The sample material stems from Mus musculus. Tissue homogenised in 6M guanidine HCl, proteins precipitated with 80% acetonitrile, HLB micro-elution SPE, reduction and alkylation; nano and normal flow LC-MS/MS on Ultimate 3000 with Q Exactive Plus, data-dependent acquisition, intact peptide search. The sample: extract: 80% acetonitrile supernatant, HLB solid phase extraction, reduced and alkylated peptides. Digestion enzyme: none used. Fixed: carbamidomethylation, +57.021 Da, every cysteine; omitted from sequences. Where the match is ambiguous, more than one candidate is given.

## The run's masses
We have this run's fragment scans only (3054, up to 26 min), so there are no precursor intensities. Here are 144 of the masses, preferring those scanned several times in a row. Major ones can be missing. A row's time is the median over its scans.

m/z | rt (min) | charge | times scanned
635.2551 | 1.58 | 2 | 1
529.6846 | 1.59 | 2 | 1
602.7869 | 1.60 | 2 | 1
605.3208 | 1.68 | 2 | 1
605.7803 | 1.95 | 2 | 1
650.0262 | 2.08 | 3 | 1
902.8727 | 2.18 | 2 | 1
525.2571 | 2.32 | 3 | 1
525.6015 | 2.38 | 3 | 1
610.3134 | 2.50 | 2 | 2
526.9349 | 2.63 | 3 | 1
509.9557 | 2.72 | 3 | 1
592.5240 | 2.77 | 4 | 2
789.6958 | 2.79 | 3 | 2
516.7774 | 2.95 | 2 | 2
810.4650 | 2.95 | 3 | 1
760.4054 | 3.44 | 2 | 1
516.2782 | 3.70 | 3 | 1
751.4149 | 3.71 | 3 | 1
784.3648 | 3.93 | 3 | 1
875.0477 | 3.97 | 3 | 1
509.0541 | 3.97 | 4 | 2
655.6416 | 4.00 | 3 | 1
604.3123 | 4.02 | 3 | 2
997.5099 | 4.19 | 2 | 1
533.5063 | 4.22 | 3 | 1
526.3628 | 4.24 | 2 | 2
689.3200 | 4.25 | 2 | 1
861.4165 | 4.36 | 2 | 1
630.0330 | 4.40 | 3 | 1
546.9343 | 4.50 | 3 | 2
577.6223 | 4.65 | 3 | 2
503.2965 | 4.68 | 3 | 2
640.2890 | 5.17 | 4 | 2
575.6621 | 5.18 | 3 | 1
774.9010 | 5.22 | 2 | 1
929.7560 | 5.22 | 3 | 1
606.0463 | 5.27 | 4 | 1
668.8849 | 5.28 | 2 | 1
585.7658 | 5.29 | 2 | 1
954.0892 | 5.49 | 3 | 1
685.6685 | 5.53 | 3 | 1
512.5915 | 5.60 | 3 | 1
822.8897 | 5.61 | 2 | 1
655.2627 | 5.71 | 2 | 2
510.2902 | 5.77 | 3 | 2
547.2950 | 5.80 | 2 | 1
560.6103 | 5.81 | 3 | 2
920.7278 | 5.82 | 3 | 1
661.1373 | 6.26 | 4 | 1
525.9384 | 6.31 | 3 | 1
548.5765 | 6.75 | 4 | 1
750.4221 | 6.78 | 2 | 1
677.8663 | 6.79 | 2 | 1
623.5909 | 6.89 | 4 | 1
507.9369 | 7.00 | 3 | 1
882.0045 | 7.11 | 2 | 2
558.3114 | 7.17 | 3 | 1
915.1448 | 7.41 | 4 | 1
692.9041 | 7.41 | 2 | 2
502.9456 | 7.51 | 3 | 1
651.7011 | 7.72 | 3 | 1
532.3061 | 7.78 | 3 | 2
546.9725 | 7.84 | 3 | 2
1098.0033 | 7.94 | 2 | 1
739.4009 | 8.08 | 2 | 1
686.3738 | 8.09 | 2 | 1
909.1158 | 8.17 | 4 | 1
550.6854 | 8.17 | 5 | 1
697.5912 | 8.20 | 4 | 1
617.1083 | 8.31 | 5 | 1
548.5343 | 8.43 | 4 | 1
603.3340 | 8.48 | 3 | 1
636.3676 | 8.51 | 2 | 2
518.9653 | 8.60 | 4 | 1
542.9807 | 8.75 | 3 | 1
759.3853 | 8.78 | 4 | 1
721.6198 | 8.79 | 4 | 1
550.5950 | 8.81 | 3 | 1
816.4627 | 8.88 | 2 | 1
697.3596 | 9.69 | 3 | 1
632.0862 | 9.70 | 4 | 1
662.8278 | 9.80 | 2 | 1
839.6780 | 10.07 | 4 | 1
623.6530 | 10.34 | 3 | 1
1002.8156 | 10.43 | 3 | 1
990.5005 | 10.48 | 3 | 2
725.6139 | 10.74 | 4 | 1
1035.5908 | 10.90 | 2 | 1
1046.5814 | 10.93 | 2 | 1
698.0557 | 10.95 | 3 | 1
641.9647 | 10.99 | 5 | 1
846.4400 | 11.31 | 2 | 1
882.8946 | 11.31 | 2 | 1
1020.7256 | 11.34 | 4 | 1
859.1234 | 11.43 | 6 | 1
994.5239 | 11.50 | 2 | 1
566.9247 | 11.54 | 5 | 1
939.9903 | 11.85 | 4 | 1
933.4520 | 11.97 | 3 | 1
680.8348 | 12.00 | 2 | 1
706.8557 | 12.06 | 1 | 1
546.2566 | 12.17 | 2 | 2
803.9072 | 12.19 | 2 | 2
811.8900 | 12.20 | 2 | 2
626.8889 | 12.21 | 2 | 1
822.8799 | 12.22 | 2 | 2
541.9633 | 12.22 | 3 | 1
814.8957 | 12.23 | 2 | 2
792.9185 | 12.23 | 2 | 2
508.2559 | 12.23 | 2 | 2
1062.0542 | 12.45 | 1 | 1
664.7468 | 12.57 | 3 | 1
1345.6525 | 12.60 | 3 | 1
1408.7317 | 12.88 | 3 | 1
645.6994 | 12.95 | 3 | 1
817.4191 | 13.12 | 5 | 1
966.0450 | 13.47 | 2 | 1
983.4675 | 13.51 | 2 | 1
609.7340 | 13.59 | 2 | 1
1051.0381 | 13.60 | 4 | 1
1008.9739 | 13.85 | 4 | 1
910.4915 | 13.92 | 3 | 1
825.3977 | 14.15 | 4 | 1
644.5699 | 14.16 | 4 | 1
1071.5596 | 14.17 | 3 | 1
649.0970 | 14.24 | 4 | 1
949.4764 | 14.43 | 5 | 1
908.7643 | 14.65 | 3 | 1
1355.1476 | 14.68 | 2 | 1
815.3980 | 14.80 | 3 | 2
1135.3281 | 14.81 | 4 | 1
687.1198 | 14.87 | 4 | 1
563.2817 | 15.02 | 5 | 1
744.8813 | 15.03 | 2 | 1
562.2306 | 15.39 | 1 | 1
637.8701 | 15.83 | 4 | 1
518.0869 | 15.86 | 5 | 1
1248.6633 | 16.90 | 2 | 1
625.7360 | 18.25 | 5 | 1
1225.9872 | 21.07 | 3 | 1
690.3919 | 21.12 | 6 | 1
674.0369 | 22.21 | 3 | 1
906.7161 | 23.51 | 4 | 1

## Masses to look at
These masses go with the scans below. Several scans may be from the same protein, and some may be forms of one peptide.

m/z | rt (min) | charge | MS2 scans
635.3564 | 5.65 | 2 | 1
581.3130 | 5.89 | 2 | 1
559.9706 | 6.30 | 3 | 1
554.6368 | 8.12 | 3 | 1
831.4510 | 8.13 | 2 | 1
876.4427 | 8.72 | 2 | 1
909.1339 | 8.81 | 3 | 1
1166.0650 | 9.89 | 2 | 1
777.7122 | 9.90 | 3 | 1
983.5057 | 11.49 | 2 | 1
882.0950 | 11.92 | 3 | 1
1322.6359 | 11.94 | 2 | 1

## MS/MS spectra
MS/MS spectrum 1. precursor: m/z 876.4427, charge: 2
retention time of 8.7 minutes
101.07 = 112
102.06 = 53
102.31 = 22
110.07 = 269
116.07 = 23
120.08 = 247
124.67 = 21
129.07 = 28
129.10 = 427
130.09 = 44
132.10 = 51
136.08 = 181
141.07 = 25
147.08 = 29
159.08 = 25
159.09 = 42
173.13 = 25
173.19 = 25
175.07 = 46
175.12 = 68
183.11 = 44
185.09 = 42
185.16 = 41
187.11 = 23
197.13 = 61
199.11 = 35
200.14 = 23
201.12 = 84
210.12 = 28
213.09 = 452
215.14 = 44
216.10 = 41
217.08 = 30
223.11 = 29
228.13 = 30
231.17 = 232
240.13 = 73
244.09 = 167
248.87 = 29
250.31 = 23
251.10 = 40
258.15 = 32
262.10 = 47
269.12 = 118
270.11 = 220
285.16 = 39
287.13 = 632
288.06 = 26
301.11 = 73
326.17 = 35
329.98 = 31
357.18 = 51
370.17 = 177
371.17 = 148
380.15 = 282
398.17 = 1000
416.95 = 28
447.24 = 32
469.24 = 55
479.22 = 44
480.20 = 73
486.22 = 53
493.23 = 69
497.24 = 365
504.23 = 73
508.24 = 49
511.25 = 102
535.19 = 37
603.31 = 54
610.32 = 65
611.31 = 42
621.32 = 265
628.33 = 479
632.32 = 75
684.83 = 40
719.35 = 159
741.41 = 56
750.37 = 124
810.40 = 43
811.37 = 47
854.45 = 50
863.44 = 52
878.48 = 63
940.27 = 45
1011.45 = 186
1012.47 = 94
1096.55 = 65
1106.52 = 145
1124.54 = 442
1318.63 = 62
Candidate sequences: {"SSSLEKSYELPDGQVI": 0.99}
Labelled peaks: 398.17 [int. PDGQ], 628.33 [y6], 1124.54 [b10], 497.24 [b9-H2O++], 231.17 [y2], 270.11 [int. PDG], 1011.45 [b9], 136.08 [Y immonium], 244.09 [b3-H2O], 719.35 [b7], 1106.52 [b10-H2O], 101.07 [Q immonium], 632.32 [b6], 301.11 [int. DGQ], 504.23 [b5], 493.23 [int. SYEL], 610.32 [y6-H2O], 1096.55 [a10], 1318.63 [b12-H2O], 741.41 [y7], 486.22 [b5-H2O], 102.06 [E immonium], 132.10 [y1], 357.18 [b4-H2O], 508.24 [int. EKSY], 262.10 [b3], 175.07 [b2], 611.31 [b11++], 285.16 [int. GQV], 326.17 [int. LPD], 147.08 [a2]

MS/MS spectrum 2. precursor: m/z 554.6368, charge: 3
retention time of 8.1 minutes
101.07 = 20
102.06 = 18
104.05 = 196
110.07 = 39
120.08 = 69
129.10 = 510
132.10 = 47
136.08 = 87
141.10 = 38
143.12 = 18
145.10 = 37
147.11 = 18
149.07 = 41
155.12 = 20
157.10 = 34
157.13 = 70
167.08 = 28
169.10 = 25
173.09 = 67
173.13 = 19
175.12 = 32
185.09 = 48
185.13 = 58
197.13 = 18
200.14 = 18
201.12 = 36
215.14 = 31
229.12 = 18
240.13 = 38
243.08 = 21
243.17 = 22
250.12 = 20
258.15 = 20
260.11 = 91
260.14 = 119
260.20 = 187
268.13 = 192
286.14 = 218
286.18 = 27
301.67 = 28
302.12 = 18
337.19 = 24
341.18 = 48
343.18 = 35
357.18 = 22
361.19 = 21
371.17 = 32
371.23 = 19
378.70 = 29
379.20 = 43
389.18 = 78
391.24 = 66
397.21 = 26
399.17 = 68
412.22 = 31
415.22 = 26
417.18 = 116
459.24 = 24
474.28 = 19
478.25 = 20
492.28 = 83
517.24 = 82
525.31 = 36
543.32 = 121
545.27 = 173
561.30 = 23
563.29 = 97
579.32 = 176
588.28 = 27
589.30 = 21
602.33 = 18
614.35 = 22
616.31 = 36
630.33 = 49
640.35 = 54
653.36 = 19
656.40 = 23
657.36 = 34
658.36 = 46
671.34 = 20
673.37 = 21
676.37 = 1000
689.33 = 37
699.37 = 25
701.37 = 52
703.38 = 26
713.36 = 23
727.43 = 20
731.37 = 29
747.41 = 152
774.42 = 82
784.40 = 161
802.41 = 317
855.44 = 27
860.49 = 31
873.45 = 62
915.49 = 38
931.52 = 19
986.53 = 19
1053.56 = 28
Candidate sequences: {"MQKEITALAPSTMKI": 0.99}
Labelled peaks: 676.37 [y6], 802.41 [b7], 286.14 [int. PST], 104.05 [M immonium], 268.13 [int. PST-H2O], 260.20 [y2], 579.32 [y5], 545.27 [int. PSTMK], 784.40 [b7-H2O], 747.41 [y7], 260.14 [int. MK], 417.18 [int. PSTM], 260.11 [b2], 492.28 [y4], 517.24 [b4], 774.42 [a7], 157.13 [int. AL-CO], 173.09 [int. TA], 391.24 [y3], 185.13 [int. AL], 630.33 [b5], 185.09 [int. PS], 132.10 [y1], 658.36 [y6-H2O], 141.10 [int. AP-CO], 240.13 [int. KE-H2O], 915.49 [b8], 145.10 [int. TA-CO], 157.10 [int. PS-CO], 371.17 [b3-NH3], 860.49 [y8], 215.14 [int. IT], 731.37 [b6], 167.08 [int. PS-H2O], 286.18 [int. ITA], 703.38 [a6], 415.22 [int. EITA], 169.10 [int. AP], 561.30 [y5-H2O], 713.36 [b6-H2O], 243.17 [y2-NH3], 357.18 [int. APST], 361.19 [int. TMK], 243.08 [b2-NH3], 101.07 [Q immonium], 258.15 [int. KE], 250.12 [b4-H2O++], 931.52 [y9], 371.23 [int. KEI], 986.53 [b9], 474.28 [y4-H2O], 602.33 [a5], 102.06 [E immonium], 197.13 [int. IT-H2O]

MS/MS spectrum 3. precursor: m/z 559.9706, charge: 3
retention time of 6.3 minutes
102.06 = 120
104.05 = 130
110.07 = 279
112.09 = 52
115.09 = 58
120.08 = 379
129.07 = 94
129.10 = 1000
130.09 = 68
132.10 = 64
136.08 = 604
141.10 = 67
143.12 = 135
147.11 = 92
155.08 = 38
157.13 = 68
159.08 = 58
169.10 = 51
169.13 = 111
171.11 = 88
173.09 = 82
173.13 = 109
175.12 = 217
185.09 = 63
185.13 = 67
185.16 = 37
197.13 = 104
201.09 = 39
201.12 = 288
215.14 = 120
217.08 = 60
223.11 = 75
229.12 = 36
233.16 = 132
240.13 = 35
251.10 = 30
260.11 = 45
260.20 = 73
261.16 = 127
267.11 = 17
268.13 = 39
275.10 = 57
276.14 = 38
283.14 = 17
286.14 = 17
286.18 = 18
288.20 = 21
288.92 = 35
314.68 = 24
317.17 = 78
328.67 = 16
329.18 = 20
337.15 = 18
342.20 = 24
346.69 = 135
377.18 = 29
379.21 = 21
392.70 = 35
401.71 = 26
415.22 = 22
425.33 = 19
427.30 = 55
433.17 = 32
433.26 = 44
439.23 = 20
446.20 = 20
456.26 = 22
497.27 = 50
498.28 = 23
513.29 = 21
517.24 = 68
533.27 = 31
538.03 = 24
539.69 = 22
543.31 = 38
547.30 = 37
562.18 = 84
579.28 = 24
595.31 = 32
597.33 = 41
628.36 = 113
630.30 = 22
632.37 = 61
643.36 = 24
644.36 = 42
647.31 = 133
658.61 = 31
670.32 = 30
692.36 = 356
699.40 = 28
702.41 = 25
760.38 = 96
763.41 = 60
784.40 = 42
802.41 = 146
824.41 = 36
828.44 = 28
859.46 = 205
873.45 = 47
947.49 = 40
Relative to scan 2, the neutral mass is about 16.00 Da heavier. The peaks in common include scan 2's b2, b4, b7, y1 and y2. Moved by the same mass: that scan's y5 to 595.31, y6 to 692.36, y7 to 763.41.
Candidate sequences: {"MQKEITALAPSTM(+15.99)KI": 0.98}
Labelled peaks: 692.36 [y6], 859.46 [y8-NH3], 802.41 [b7], 346.69 [y6++], 104.05 [M immonium], 102.06 [E immonium], 628.36 [y6-CH4SO], 260.20 [y2], 517.24 [b4], 132.10 [y1], 763.41 [y7], 260.11 [b2], 784.40 [b7-H2O], 392.70 [b7-H2O++], 595.31 [y5], 699.40 [y7-CH4SO], 401.71 [b7++]

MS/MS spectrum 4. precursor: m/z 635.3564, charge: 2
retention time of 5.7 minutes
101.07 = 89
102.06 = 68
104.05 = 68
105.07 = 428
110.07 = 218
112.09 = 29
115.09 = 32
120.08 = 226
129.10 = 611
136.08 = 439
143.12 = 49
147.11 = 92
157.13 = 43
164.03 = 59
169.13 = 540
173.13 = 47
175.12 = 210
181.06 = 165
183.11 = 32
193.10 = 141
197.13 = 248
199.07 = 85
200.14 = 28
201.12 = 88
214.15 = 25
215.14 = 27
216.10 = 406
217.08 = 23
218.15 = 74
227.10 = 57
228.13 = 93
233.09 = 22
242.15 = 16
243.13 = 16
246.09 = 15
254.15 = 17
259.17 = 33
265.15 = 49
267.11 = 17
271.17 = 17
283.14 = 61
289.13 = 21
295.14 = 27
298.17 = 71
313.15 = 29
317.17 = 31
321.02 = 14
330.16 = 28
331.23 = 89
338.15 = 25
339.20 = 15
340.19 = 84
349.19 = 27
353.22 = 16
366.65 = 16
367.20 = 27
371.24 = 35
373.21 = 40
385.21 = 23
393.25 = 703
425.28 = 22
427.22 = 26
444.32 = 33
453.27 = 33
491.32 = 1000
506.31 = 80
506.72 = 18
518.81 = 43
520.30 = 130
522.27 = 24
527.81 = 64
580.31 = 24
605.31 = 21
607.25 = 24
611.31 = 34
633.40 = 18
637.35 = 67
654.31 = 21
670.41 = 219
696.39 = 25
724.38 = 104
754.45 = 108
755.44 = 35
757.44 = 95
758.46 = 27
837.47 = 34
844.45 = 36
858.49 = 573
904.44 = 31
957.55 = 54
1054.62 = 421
Candidate sequences: {"SQPVTSPEILAK": 0.99}
Labelled peaks: 129.10 [y1-H2O], 858.49 [y8], 1054.62 [y10], 216.10 [b2], 670.41 [y6], 757.44 [y7], 147.11 [y1], 331.23 [y3], 101.07 [Q immonium], 201.12 [y2-NH3], 199.07 [b2-NH3], 340.19 [int. PEI], 218.15 [y2], 298.17 [int. PVT], 102.06 [E immonium], 527.81 [y10++], 957.55 [y9], 518.81 [y10-H2O++], 453.27 [int. PEIL], 444.32 [y4], 313.15 [b3], 200.14 [y2-H2O], 295.14 [b3-H2O], 385.21 [int. PVTS]

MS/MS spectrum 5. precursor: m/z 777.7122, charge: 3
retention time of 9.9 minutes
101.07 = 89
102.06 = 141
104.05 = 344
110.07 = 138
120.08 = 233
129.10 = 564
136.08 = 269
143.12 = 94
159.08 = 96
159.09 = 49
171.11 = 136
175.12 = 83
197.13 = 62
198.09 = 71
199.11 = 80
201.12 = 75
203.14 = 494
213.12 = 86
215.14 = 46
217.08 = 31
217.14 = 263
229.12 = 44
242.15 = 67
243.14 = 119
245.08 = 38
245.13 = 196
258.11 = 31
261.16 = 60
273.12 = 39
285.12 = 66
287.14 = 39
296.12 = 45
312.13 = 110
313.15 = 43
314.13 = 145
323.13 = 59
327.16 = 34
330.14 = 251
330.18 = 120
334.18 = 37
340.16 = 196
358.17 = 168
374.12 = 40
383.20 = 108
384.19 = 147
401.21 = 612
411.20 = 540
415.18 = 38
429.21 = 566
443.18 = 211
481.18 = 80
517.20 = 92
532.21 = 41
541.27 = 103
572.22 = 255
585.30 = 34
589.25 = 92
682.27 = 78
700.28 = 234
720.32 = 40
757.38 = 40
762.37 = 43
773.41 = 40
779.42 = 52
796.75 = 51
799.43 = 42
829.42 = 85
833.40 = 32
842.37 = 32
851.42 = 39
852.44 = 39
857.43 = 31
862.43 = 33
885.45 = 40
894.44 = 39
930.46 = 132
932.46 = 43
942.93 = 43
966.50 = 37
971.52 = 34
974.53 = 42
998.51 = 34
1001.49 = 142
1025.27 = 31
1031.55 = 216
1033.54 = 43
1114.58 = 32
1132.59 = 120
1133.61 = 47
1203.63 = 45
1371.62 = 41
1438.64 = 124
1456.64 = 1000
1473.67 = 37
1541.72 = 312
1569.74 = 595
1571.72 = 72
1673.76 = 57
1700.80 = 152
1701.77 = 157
Candidate sequences: {"ASGGGVPTDEEQATGLEREIMIA": 0.99}
Labelled peaks: 401.21 [a6], 429.21 [b6], 411.20 [b6-H2O], 203.14 [y2], 104.05 [M immonium], 572.22 [int. PTDEE], 330.14 [b5], 700.28 [int. PTDEEQ], 1031.55 [y9], 443.18 [int. PTDE], 358.17 [int. QATG], 314.13 [int. PTD], 1001.49 [y18++], 102.06 [E immonium], 1132.59 [y10], 312.13 [b5-H2O], 159.08 [b2], 101.07 [Q immonium], 198.09 [b3-H2O], 296.12 [int. PTD-H2O], 1203.63 [y11], 942.93 [b19++], 974.53 [y8], 374.12 [int. DEE], 273.12 [b4], 334.18 [y3], 1114.58 [y10-H2O]

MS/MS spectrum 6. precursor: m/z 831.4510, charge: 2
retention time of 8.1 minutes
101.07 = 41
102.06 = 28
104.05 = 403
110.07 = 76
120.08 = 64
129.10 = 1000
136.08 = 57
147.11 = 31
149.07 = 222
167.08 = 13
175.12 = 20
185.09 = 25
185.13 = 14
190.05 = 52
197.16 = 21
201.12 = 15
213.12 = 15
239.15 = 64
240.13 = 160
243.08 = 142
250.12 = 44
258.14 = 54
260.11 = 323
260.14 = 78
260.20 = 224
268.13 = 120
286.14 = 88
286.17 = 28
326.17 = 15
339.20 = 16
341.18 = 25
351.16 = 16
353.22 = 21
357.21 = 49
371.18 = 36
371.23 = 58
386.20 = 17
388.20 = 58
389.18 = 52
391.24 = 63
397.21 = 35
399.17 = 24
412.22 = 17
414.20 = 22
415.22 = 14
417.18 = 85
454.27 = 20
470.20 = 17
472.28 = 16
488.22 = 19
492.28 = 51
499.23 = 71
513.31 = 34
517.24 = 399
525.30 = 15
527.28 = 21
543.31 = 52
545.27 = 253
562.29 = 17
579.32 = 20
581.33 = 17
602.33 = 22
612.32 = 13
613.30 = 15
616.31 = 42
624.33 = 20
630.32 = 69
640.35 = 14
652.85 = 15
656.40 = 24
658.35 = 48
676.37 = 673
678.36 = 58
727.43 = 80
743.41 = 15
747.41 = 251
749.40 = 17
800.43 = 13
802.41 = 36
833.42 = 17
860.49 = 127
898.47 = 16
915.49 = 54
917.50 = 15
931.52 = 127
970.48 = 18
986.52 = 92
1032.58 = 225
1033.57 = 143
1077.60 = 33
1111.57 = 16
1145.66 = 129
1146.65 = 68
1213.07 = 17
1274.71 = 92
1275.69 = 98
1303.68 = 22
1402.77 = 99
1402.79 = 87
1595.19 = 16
The same neutral mass as scan 2, in a different charge state and at about the same time. Shared peaks include scan 2's y2, y3, y4, y5, y6, y7, y8 and y9.
Candidate sequences: {"MQKEITALAPSTMKI": 0.99}
Labelled peaks: 676.37 [y6], 104.05 [M immonium], 517.24 [b4], 260.11 [b2], 545.27 [int. PSTMK], 747.41 [y7], 1032.58 [y10], 260.20 [y2], 240.13 [int. KE-H2O], 243.08 [b2-NH3], 1145.66 [y11], 931.52 [y9], 860.49 [y8], 268.13 [int. PST-H2O], 986.52 [b9], 1274.71 [y12], 286.14 [int. PST], 1402.79 [y13], 417.18 [int. PSTM], 260.14 [int. MK], 499.23 [b4-H2O], 630.32 [b5], 391.24 [y3], 371.23 [int. KEI], 388.20 [b3], 915.49 [b8], 258.14 [int. KE], 492.28 [y4], 357.21 [int. TALA], 658.35 [y6-H2O], 101.07 [Q immonium], 371.18 [b3-NH3], 802.41 [b7], 102.06 [E immonium], 286.17 [int. ITA], 185.09 [int. PS], 602.33 [a5], 353.22 [int. ALAP], 579.32 [y5], 386.20 [int. QKE], 562.29 [y5-NH3], 472.28 [int. KEIT], 898.47 [b8-NH3], 613.30 [b5-NH3], 415.22 [int. EITA], 185.13 [int. AL], 167.08 [int. PS-H2O], 612.32 [b5-H2O]

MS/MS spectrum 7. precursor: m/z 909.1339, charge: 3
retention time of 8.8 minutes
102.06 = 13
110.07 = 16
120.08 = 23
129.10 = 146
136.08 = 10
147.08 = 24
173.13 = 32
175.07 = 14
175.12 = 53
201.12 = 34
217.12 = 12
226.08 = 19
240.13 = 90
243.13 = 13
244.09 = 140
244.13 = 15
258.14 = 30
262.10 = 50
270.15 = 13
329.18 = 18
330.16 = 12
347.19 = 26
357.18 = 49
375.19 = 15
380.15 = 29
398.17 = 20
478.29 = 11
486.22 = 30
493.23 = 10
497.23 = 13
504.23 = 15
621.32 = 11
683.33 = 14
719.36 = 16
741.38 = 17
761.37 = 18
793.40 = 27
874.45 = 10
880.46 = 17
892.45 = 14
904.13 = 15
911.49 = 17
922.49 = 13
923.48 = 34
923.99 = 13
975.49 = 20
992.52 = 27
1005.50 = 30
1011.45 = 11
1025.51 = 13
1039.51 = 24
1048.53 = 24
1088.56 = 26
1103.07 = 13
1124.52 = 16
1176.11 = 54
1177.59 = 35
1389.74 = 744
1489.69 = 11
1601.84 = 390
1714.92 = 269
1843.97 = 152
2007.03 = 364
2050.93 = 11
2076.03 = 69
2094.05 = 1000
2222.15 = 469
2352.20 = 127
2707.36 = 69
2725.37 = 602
Compared with scan 1, this peptide measures about 973.51 Da heavier. Recurring here: scan 1's b2, b3, b5, b7 and b9. Shifted by that mass: that scan's y6 to 1601.84 (y14 here), y7 to 1714.92 (y15 here).
Candidate sequences: {"SSSLEKSYELPDGQVITIGNERFR": 0.99}
Labelled peaks: 2094.05 [y18], 2725.37 [p], 2222.15 [y19], 1601.84 [y14], 2007.03 [y17], 1714.92 [y15], 1843.97 [y16], 244.09 [b3-H2O], 240.13 [int. EK-H2O], 2076.03 [y18-H2O], 1176.11 [y20++], 175.12 [y1], 262.10 [b3], 357.18 [b4-H2O], 201.12 [int. SL], 173.13 [int. SL-CO], 486.22 [b5-H2O], 258.14 [int. EK], 380.15 [int. SYE], 992.52 [y8], 347.19 [a4], 147.08 [a2], 120.08 [F immonium], 975.49 [y8-NH3], 398.17 [int. PDGQ], 719.36 [b7], 375.19 [b4], 504.23 [b5], 175.07 [b2], 1103.07 [y19-NH3++], 922.49 [y16++], 102.06 [E immonium], 497.23 [b9-H2O++], 243.13 [int. LE], 330.16 [int. SLE], 1011.45 [b9], 478.29 [y3], 874.45 [y7-NH3], 136.08 [Y immonium], 493.23 [int. SYEL]

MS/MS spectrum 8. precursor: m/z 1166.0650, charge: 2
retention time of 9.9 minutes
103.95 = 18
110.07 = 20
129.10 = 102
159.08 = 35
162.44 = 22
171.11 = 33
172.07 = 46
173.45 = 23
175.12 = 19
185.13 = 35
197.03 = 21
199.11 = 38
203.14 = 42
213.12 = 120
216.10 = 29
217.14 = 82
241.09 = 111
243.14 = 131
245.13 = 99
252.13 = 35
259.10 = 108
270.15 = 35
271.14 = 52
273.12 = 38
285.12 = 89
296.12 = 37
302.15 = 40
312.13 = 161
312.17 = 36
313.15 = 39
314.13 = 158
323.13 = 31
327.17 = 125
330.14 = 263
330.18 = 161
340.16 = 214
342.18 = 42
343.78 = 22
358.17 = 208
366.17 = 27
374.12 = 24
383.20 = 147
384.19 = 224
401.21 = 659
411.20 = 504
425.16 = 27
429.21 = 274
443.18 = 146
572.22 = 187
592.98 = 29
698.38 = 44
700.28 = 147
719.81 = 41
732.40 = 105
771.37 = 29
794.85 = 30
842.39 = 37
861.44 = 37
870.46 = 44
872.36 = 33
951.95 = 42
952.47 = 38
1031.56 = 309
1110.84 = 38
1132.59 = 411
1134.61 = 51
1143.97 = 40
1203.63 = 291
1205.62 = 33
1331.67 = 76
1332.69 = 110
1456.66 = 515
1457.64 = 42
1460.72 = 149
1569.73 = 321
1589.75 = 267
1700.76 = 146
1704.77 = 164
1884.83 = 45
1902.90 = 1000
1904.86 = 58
Same neutral mass as scan 5, at another charge and at about the same time. Recurring here: scan 5's b2, b4, b5, b6, y2, y9, y10 and y11.
Candidate sequences: {"ASGGGVPTDEEQATGLEREIMIA": 0.99}
Labelled peaks: 1902.90 [y17], 401.21 [a6], 411.20 [b6-H2O], 1132.59 [y10], 1031.56 [y9], 1203.63 [y11], 429.21 [b6], 1589.75 [y14], 330.14 [b5], 358.17 [int. QATG], 572.22 [int. PTDEE], 312.13 [b5-H2O], 314.13 [int. PTD], 1460.72 [y13], 700.28 [int. PTDEEQ], 443.18 [int. PTDE], 1332.69 [y12 iso1], 259.10 [int. SGGG], 732.40 [y6], 1331.67 [y12], 271.14 [int. GGGV], 172.07 [int. GGG], 1884.83 [b19], 951.95 [y17++], 203.14 [y2], 302.15 [a5], 273.12 [b4], 296.12 [int. PTD-H2O], 861.44 [y7], 159.08 [b2], 185.13 [y2-H2O], 216.10 [b3]

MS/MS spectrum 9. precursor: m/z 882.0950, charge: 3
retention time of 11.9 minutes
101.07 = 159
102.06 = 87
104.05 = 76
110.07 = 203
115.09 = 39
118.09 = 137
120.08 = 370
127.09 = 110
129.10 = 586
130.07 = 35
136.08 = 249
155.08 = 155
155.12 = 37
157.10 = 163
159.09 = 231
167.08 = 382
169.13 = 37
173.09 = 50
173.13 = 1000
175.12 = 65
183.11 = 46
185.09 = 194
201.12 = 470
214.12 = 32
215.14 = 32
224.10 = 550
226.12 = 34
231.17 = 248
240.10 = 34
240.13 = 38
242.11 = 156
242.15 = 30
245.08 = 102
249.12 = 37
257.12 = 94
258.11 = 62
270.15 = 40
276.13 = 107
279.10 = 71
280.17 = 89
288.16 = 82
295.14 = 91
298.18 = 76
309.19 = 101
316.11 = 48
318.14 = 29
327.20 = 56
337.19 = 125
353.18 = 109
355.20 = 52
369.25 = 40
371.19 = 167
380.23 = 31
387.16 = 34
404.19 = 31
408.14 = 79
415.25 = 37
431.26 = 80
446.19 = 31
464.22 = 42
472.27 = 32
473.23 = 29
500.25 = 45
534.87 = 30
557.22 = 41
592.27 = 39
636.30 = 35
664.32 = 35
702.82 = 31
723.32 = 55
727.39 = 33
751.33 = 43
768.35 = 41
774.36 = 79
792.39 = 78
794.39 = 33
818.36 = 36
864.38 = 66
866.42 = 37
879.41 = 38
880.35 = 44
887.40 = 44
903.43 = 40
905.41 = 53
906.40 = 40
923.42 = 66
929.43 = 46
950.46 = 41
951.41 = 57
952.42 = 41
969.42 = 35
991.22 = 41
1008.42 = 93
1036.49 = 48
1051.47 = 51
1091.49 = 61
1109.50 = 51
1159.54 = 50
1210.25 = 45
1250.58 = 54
Candidate sequences: {"SLSTFQQMWISKQEYDEAGPSIV": 0.99}
Labelled peaks: 173.13 [a2], 224.10 [int. GPS-H2O], 201.12 [b2], 120.08 [F immonium], 136.08 [Y immonium], 231.17 [y2], 159.09 [W immonium], 371.19 [b4-H2O], 101.07 [Q immonium], 242.11 [int. GPS], 118.09 [y1], 280.17 [int. PSI-H2O], 102.06 [E immonium], 288.16 [b3], 408.14 [int. EYD], 792.39 [b7], 104.05 [M immonium], 298.18 [int. PSI], 923.42 [b8], 258.11 [int. EAG], 1091.49 [b9-H2O], 905.41 [b8-H2O], 355.20 [int. GPSI], 1109.50 [b9], 1051.47 [b17++], 316.11 [int. DEA], 929.43 [b15++], 183.11 [b2-H2O], 464.22 [int. STFQ], 950.46 [y9], 270.15 [b3-H2O], 906.40 [b8-NH3], 415.25 [y4], 664.32 [b6], 240.10 [int. EAG-H2O], 226.12 [int. AGP], 472.27 [y5], 404.19 [int. FQQ]

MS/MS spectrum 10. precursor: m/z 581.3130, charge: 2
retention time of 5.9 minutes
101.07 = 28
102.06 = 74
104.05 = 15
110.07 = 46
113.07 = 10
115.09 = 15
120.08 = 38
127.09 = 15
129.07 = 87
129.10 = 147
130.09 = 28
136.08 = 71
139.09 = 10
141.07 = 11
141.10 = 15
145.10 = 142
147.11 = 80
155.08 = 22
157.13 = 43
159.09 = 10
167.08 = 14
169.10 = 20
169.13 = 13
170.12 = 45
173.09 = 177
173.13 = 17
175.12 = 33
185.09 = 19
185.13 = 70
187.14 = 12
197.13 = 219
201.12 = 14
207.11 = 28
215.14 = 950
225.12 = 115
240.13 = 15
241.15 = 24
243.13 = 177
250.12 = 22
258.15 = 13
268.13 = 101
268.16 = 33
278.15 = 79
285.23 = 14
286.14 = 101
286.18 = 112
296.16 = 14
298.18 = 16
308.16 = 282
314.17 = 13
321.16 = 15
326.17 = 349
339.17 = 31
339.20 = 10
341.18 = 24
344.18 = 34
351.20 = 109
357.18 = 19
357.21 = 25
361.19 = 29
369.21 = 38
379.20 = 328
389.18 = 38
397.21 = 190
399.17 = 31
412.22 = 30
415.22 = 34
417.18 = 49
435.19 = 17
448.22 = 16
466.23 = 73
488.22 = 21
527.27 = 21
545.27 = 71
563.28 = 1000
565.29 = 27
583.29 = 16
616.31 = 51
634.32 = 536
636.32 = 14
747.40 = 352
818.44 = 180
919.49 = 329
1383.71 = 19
Candidate sequences: {"EITALAPSTMK": 0.99}
Labelled peaks: 563.28 [y5], 215.14 [a2], 634.32 [y6], 747.40 [y7], 326.17 [b3-H2O], 919.49 [y9], 379.20 [y3], 397.21 [b4-H2O], 818.44 [y8], 173.09 [int. TA], 243.13 [b2], 129.10 [y1-H2O], 145.10 [int. TA-CO], 225.12 [b2-H2O], 286.18 [int. ITA], 268.13 [int. PST-H2O], 286.14 [int. PST], 147.11 [y1], 278.15 [y2], 102.06 [a1], 466.23 [y4], 545.27 [y5-H2O], 185.13 [int. AL], 616.31 [y6-H2O], 417.18 [int. PSTM], 157.13 [int. AL-CO], 369.21 [int. LAPS], 415.22 [b4], 344.18 [b3], 268.16 [int. ITA-H2O], 361.19 [y3-H2O], 130.09 [y1-NH3], 357.21 [int. TALA], 155.08 [int. TA-H2O], 169.10 [int. AP], 357.18 [int. APST], 185.09 [int. PS], 448.22 [y4-H2O], 104.05 [M immonium], 141.10 [int. AP-CO], 167.08 [int. PS-H2O]

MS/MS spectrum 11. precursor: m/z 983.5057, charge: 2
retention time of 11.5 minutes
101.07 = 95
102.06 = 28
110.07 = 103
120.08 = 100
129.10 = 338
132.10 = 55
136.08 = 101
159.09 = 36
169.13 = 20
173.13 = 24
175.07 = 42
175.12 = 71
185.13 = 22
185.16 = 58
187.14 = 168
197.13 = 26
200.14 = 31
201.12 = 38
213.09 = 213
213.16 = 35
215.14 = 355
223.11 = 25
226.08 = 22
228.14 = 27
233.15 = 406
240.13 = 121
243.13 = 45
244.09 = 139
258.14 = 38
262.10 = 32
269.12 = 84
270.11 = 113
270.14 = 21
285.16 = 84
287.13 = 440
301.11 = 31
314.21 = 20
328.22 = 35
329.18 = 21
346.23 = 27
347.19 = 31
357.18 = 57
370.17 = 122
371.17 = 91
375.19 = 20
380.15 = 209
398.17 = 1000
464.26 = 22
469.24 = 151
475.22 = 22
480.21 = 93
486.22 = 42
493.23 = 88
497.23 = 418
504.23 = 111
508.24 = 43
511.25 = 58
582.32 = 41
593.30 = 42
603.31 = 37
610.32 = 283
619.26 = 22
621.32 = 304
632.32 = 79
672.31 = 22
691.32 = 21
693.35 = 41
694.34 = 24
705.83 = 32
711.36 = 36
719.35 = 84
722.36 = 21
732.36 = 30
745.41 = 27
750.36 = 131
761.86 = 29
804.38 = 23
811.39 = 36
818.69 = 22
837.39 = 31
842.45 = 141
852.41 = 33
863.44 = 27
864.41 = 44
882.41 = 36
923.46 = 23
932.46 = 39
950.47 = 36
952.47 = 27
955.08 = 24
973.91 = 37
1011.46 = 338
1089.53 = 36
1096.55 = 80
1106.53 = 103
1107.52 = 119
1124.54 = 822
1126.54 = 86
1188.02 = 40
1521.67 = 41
Relative to scan 1, the neutral mass is about 214.13 Da heavier. The peaks in common include scan 1's b2, b3, b5, b6, b7, b9, b10 and y1. Shifted by that mass: that scan's y6 to 842.45 (y8 here).
Candidate sequences: {"SSSLEKSYELPDGQVITI": 0.99}
Labelled peaks: 398.17 [int. PDGQ], 1124.54 [b10], 497.23 [b9-H2O++], 233.15 [y2], 215.14 [y2-H2O], 1011.46 [b9], 842.45 [y8], 244.09 [b3-H2O], 1107.52 [b10-NH3], 270.11 [int. PDG], 504.23 [b5], 1106.53 [b10-H2O], 136.08 [Y immonium], 101.07 [Q immonium], 493.23 [int. SYEL], 285.16 [int. GQV], 719.35 [b7], 1096.55 [a10], 632.32 [b6], 357.18 [b4-H2O], 132.10 [y1], 864.41 [b8-H2O], 486.22 [b5-H2O], 175.07 [b2], 882.41 [b8], 328.22 [y3-H2O], 262.10 [b3], 347.19 [a4], 301.11 [int. DGQ], 102.06 [E immonium], 346.23 [y3], 745.41 [y7], 314.21 [int. VIT], 375.19 [b4]

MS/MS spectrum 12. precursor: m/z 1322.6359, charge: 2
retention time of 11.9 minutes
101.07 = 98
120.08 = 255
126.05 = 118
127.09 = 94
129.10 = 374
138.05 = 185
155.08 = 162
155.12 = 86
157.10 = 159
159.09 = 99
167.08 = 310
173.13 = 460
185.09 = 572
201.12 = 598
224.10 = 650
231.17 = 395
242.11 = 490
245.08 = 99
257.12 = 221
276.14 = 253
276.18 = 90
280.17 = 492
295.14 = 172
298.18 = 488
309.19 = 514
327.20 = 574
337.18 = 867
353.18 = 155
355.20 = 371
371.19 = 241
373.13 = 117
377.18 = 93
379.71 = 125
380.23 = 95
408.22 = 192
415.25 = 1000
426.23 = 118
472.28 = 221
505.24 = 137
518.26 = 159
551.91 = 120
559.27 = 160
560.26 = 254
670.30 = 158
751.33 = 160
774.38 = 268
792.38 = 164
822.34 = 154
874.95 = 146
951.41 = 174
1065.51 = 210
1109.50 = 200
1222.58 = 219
The same neutral mass as scan 9, at another charge and at about the same time. Shared peaks include that scan's b2, b7, b9, y2, y4 and y5.
Candidate sequences: {"SLSTFQQMWISKQEYDEAGPSIV": 0.90}
Labelled peaks: 415.25 [y4], 224.10 [int. GPS-H2O], 201.12 [b2], 280.17 [int. PSI-H2O], 242.11 [int. GPS], 298.18 [int. PSI], 173.13 [a2], 231.17 [y2], 355.20 [int. GPSI], 774.38 [b7-H2O], 120.08 [F immonium], 371.19 [b4-H2O], 472.28 [y5], 1222.58 [b10], 1109.50 [b9], 792.38 [b7], 559.27 [int. QMWI], 518.26 [b5-H2O], 373.13 [int. DEAG], 159.09 [W immonium], 101.07 [Q immonium], 377.18 [int. TFQ]

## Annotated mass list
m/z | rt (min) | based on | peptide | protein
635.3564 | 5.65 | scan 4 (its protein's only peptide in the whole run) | SQPVTSPEILAK | Fermt2 (rests on one peptide)
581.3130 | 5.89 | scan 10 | EITALAPSTMK | Acta2 (or a close relative)
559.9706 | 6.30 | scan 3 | MQKEITALAPSTM(+15.99)KI | Acta2 (or a close relative)
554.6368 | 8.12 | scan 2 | MQKEITALAPSTMKI | Acta2 (or a close relative)
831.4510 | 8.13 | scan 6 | MQKEITALAPSTMKI | Acta2 (or a close relative)
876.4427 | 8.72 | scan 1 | SSSLEKSYELPDGQVI | Acta2 (or a close relative)
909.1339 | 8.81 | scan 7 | SSSLEKSYELPDGQVITIGNERFR | Acta2 (or a close relative)
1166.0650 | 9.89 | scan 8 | ASGGGVPTDEEQATGLEREIMIA | Cox5b
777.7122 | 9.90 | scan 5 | ASGGGVPTDEEQATGLEREIMIA | Cox5b
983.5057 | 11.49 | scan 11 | SSSLEKSYELPDGQVITI | Acta2 (or a close relative)
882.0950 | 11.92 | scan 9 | SLSTFQQMWISKQEYDEAGPSIV | Acta2 (or a close relative)
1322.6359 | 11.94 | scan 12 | SLSTFQQMWISKQEYDEAGPSIV | Acta2 (or a close relative)

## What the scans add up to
- Scans 1, 2, 3, 6, 7, 9, 10, 11 and 12: 6 peptides of Actin, aortic smooth muscle (Acta2, P62737). These scans cover residues 235-258, 315-329 and 350-372 of its 377 residues. Each could also come from a close relative.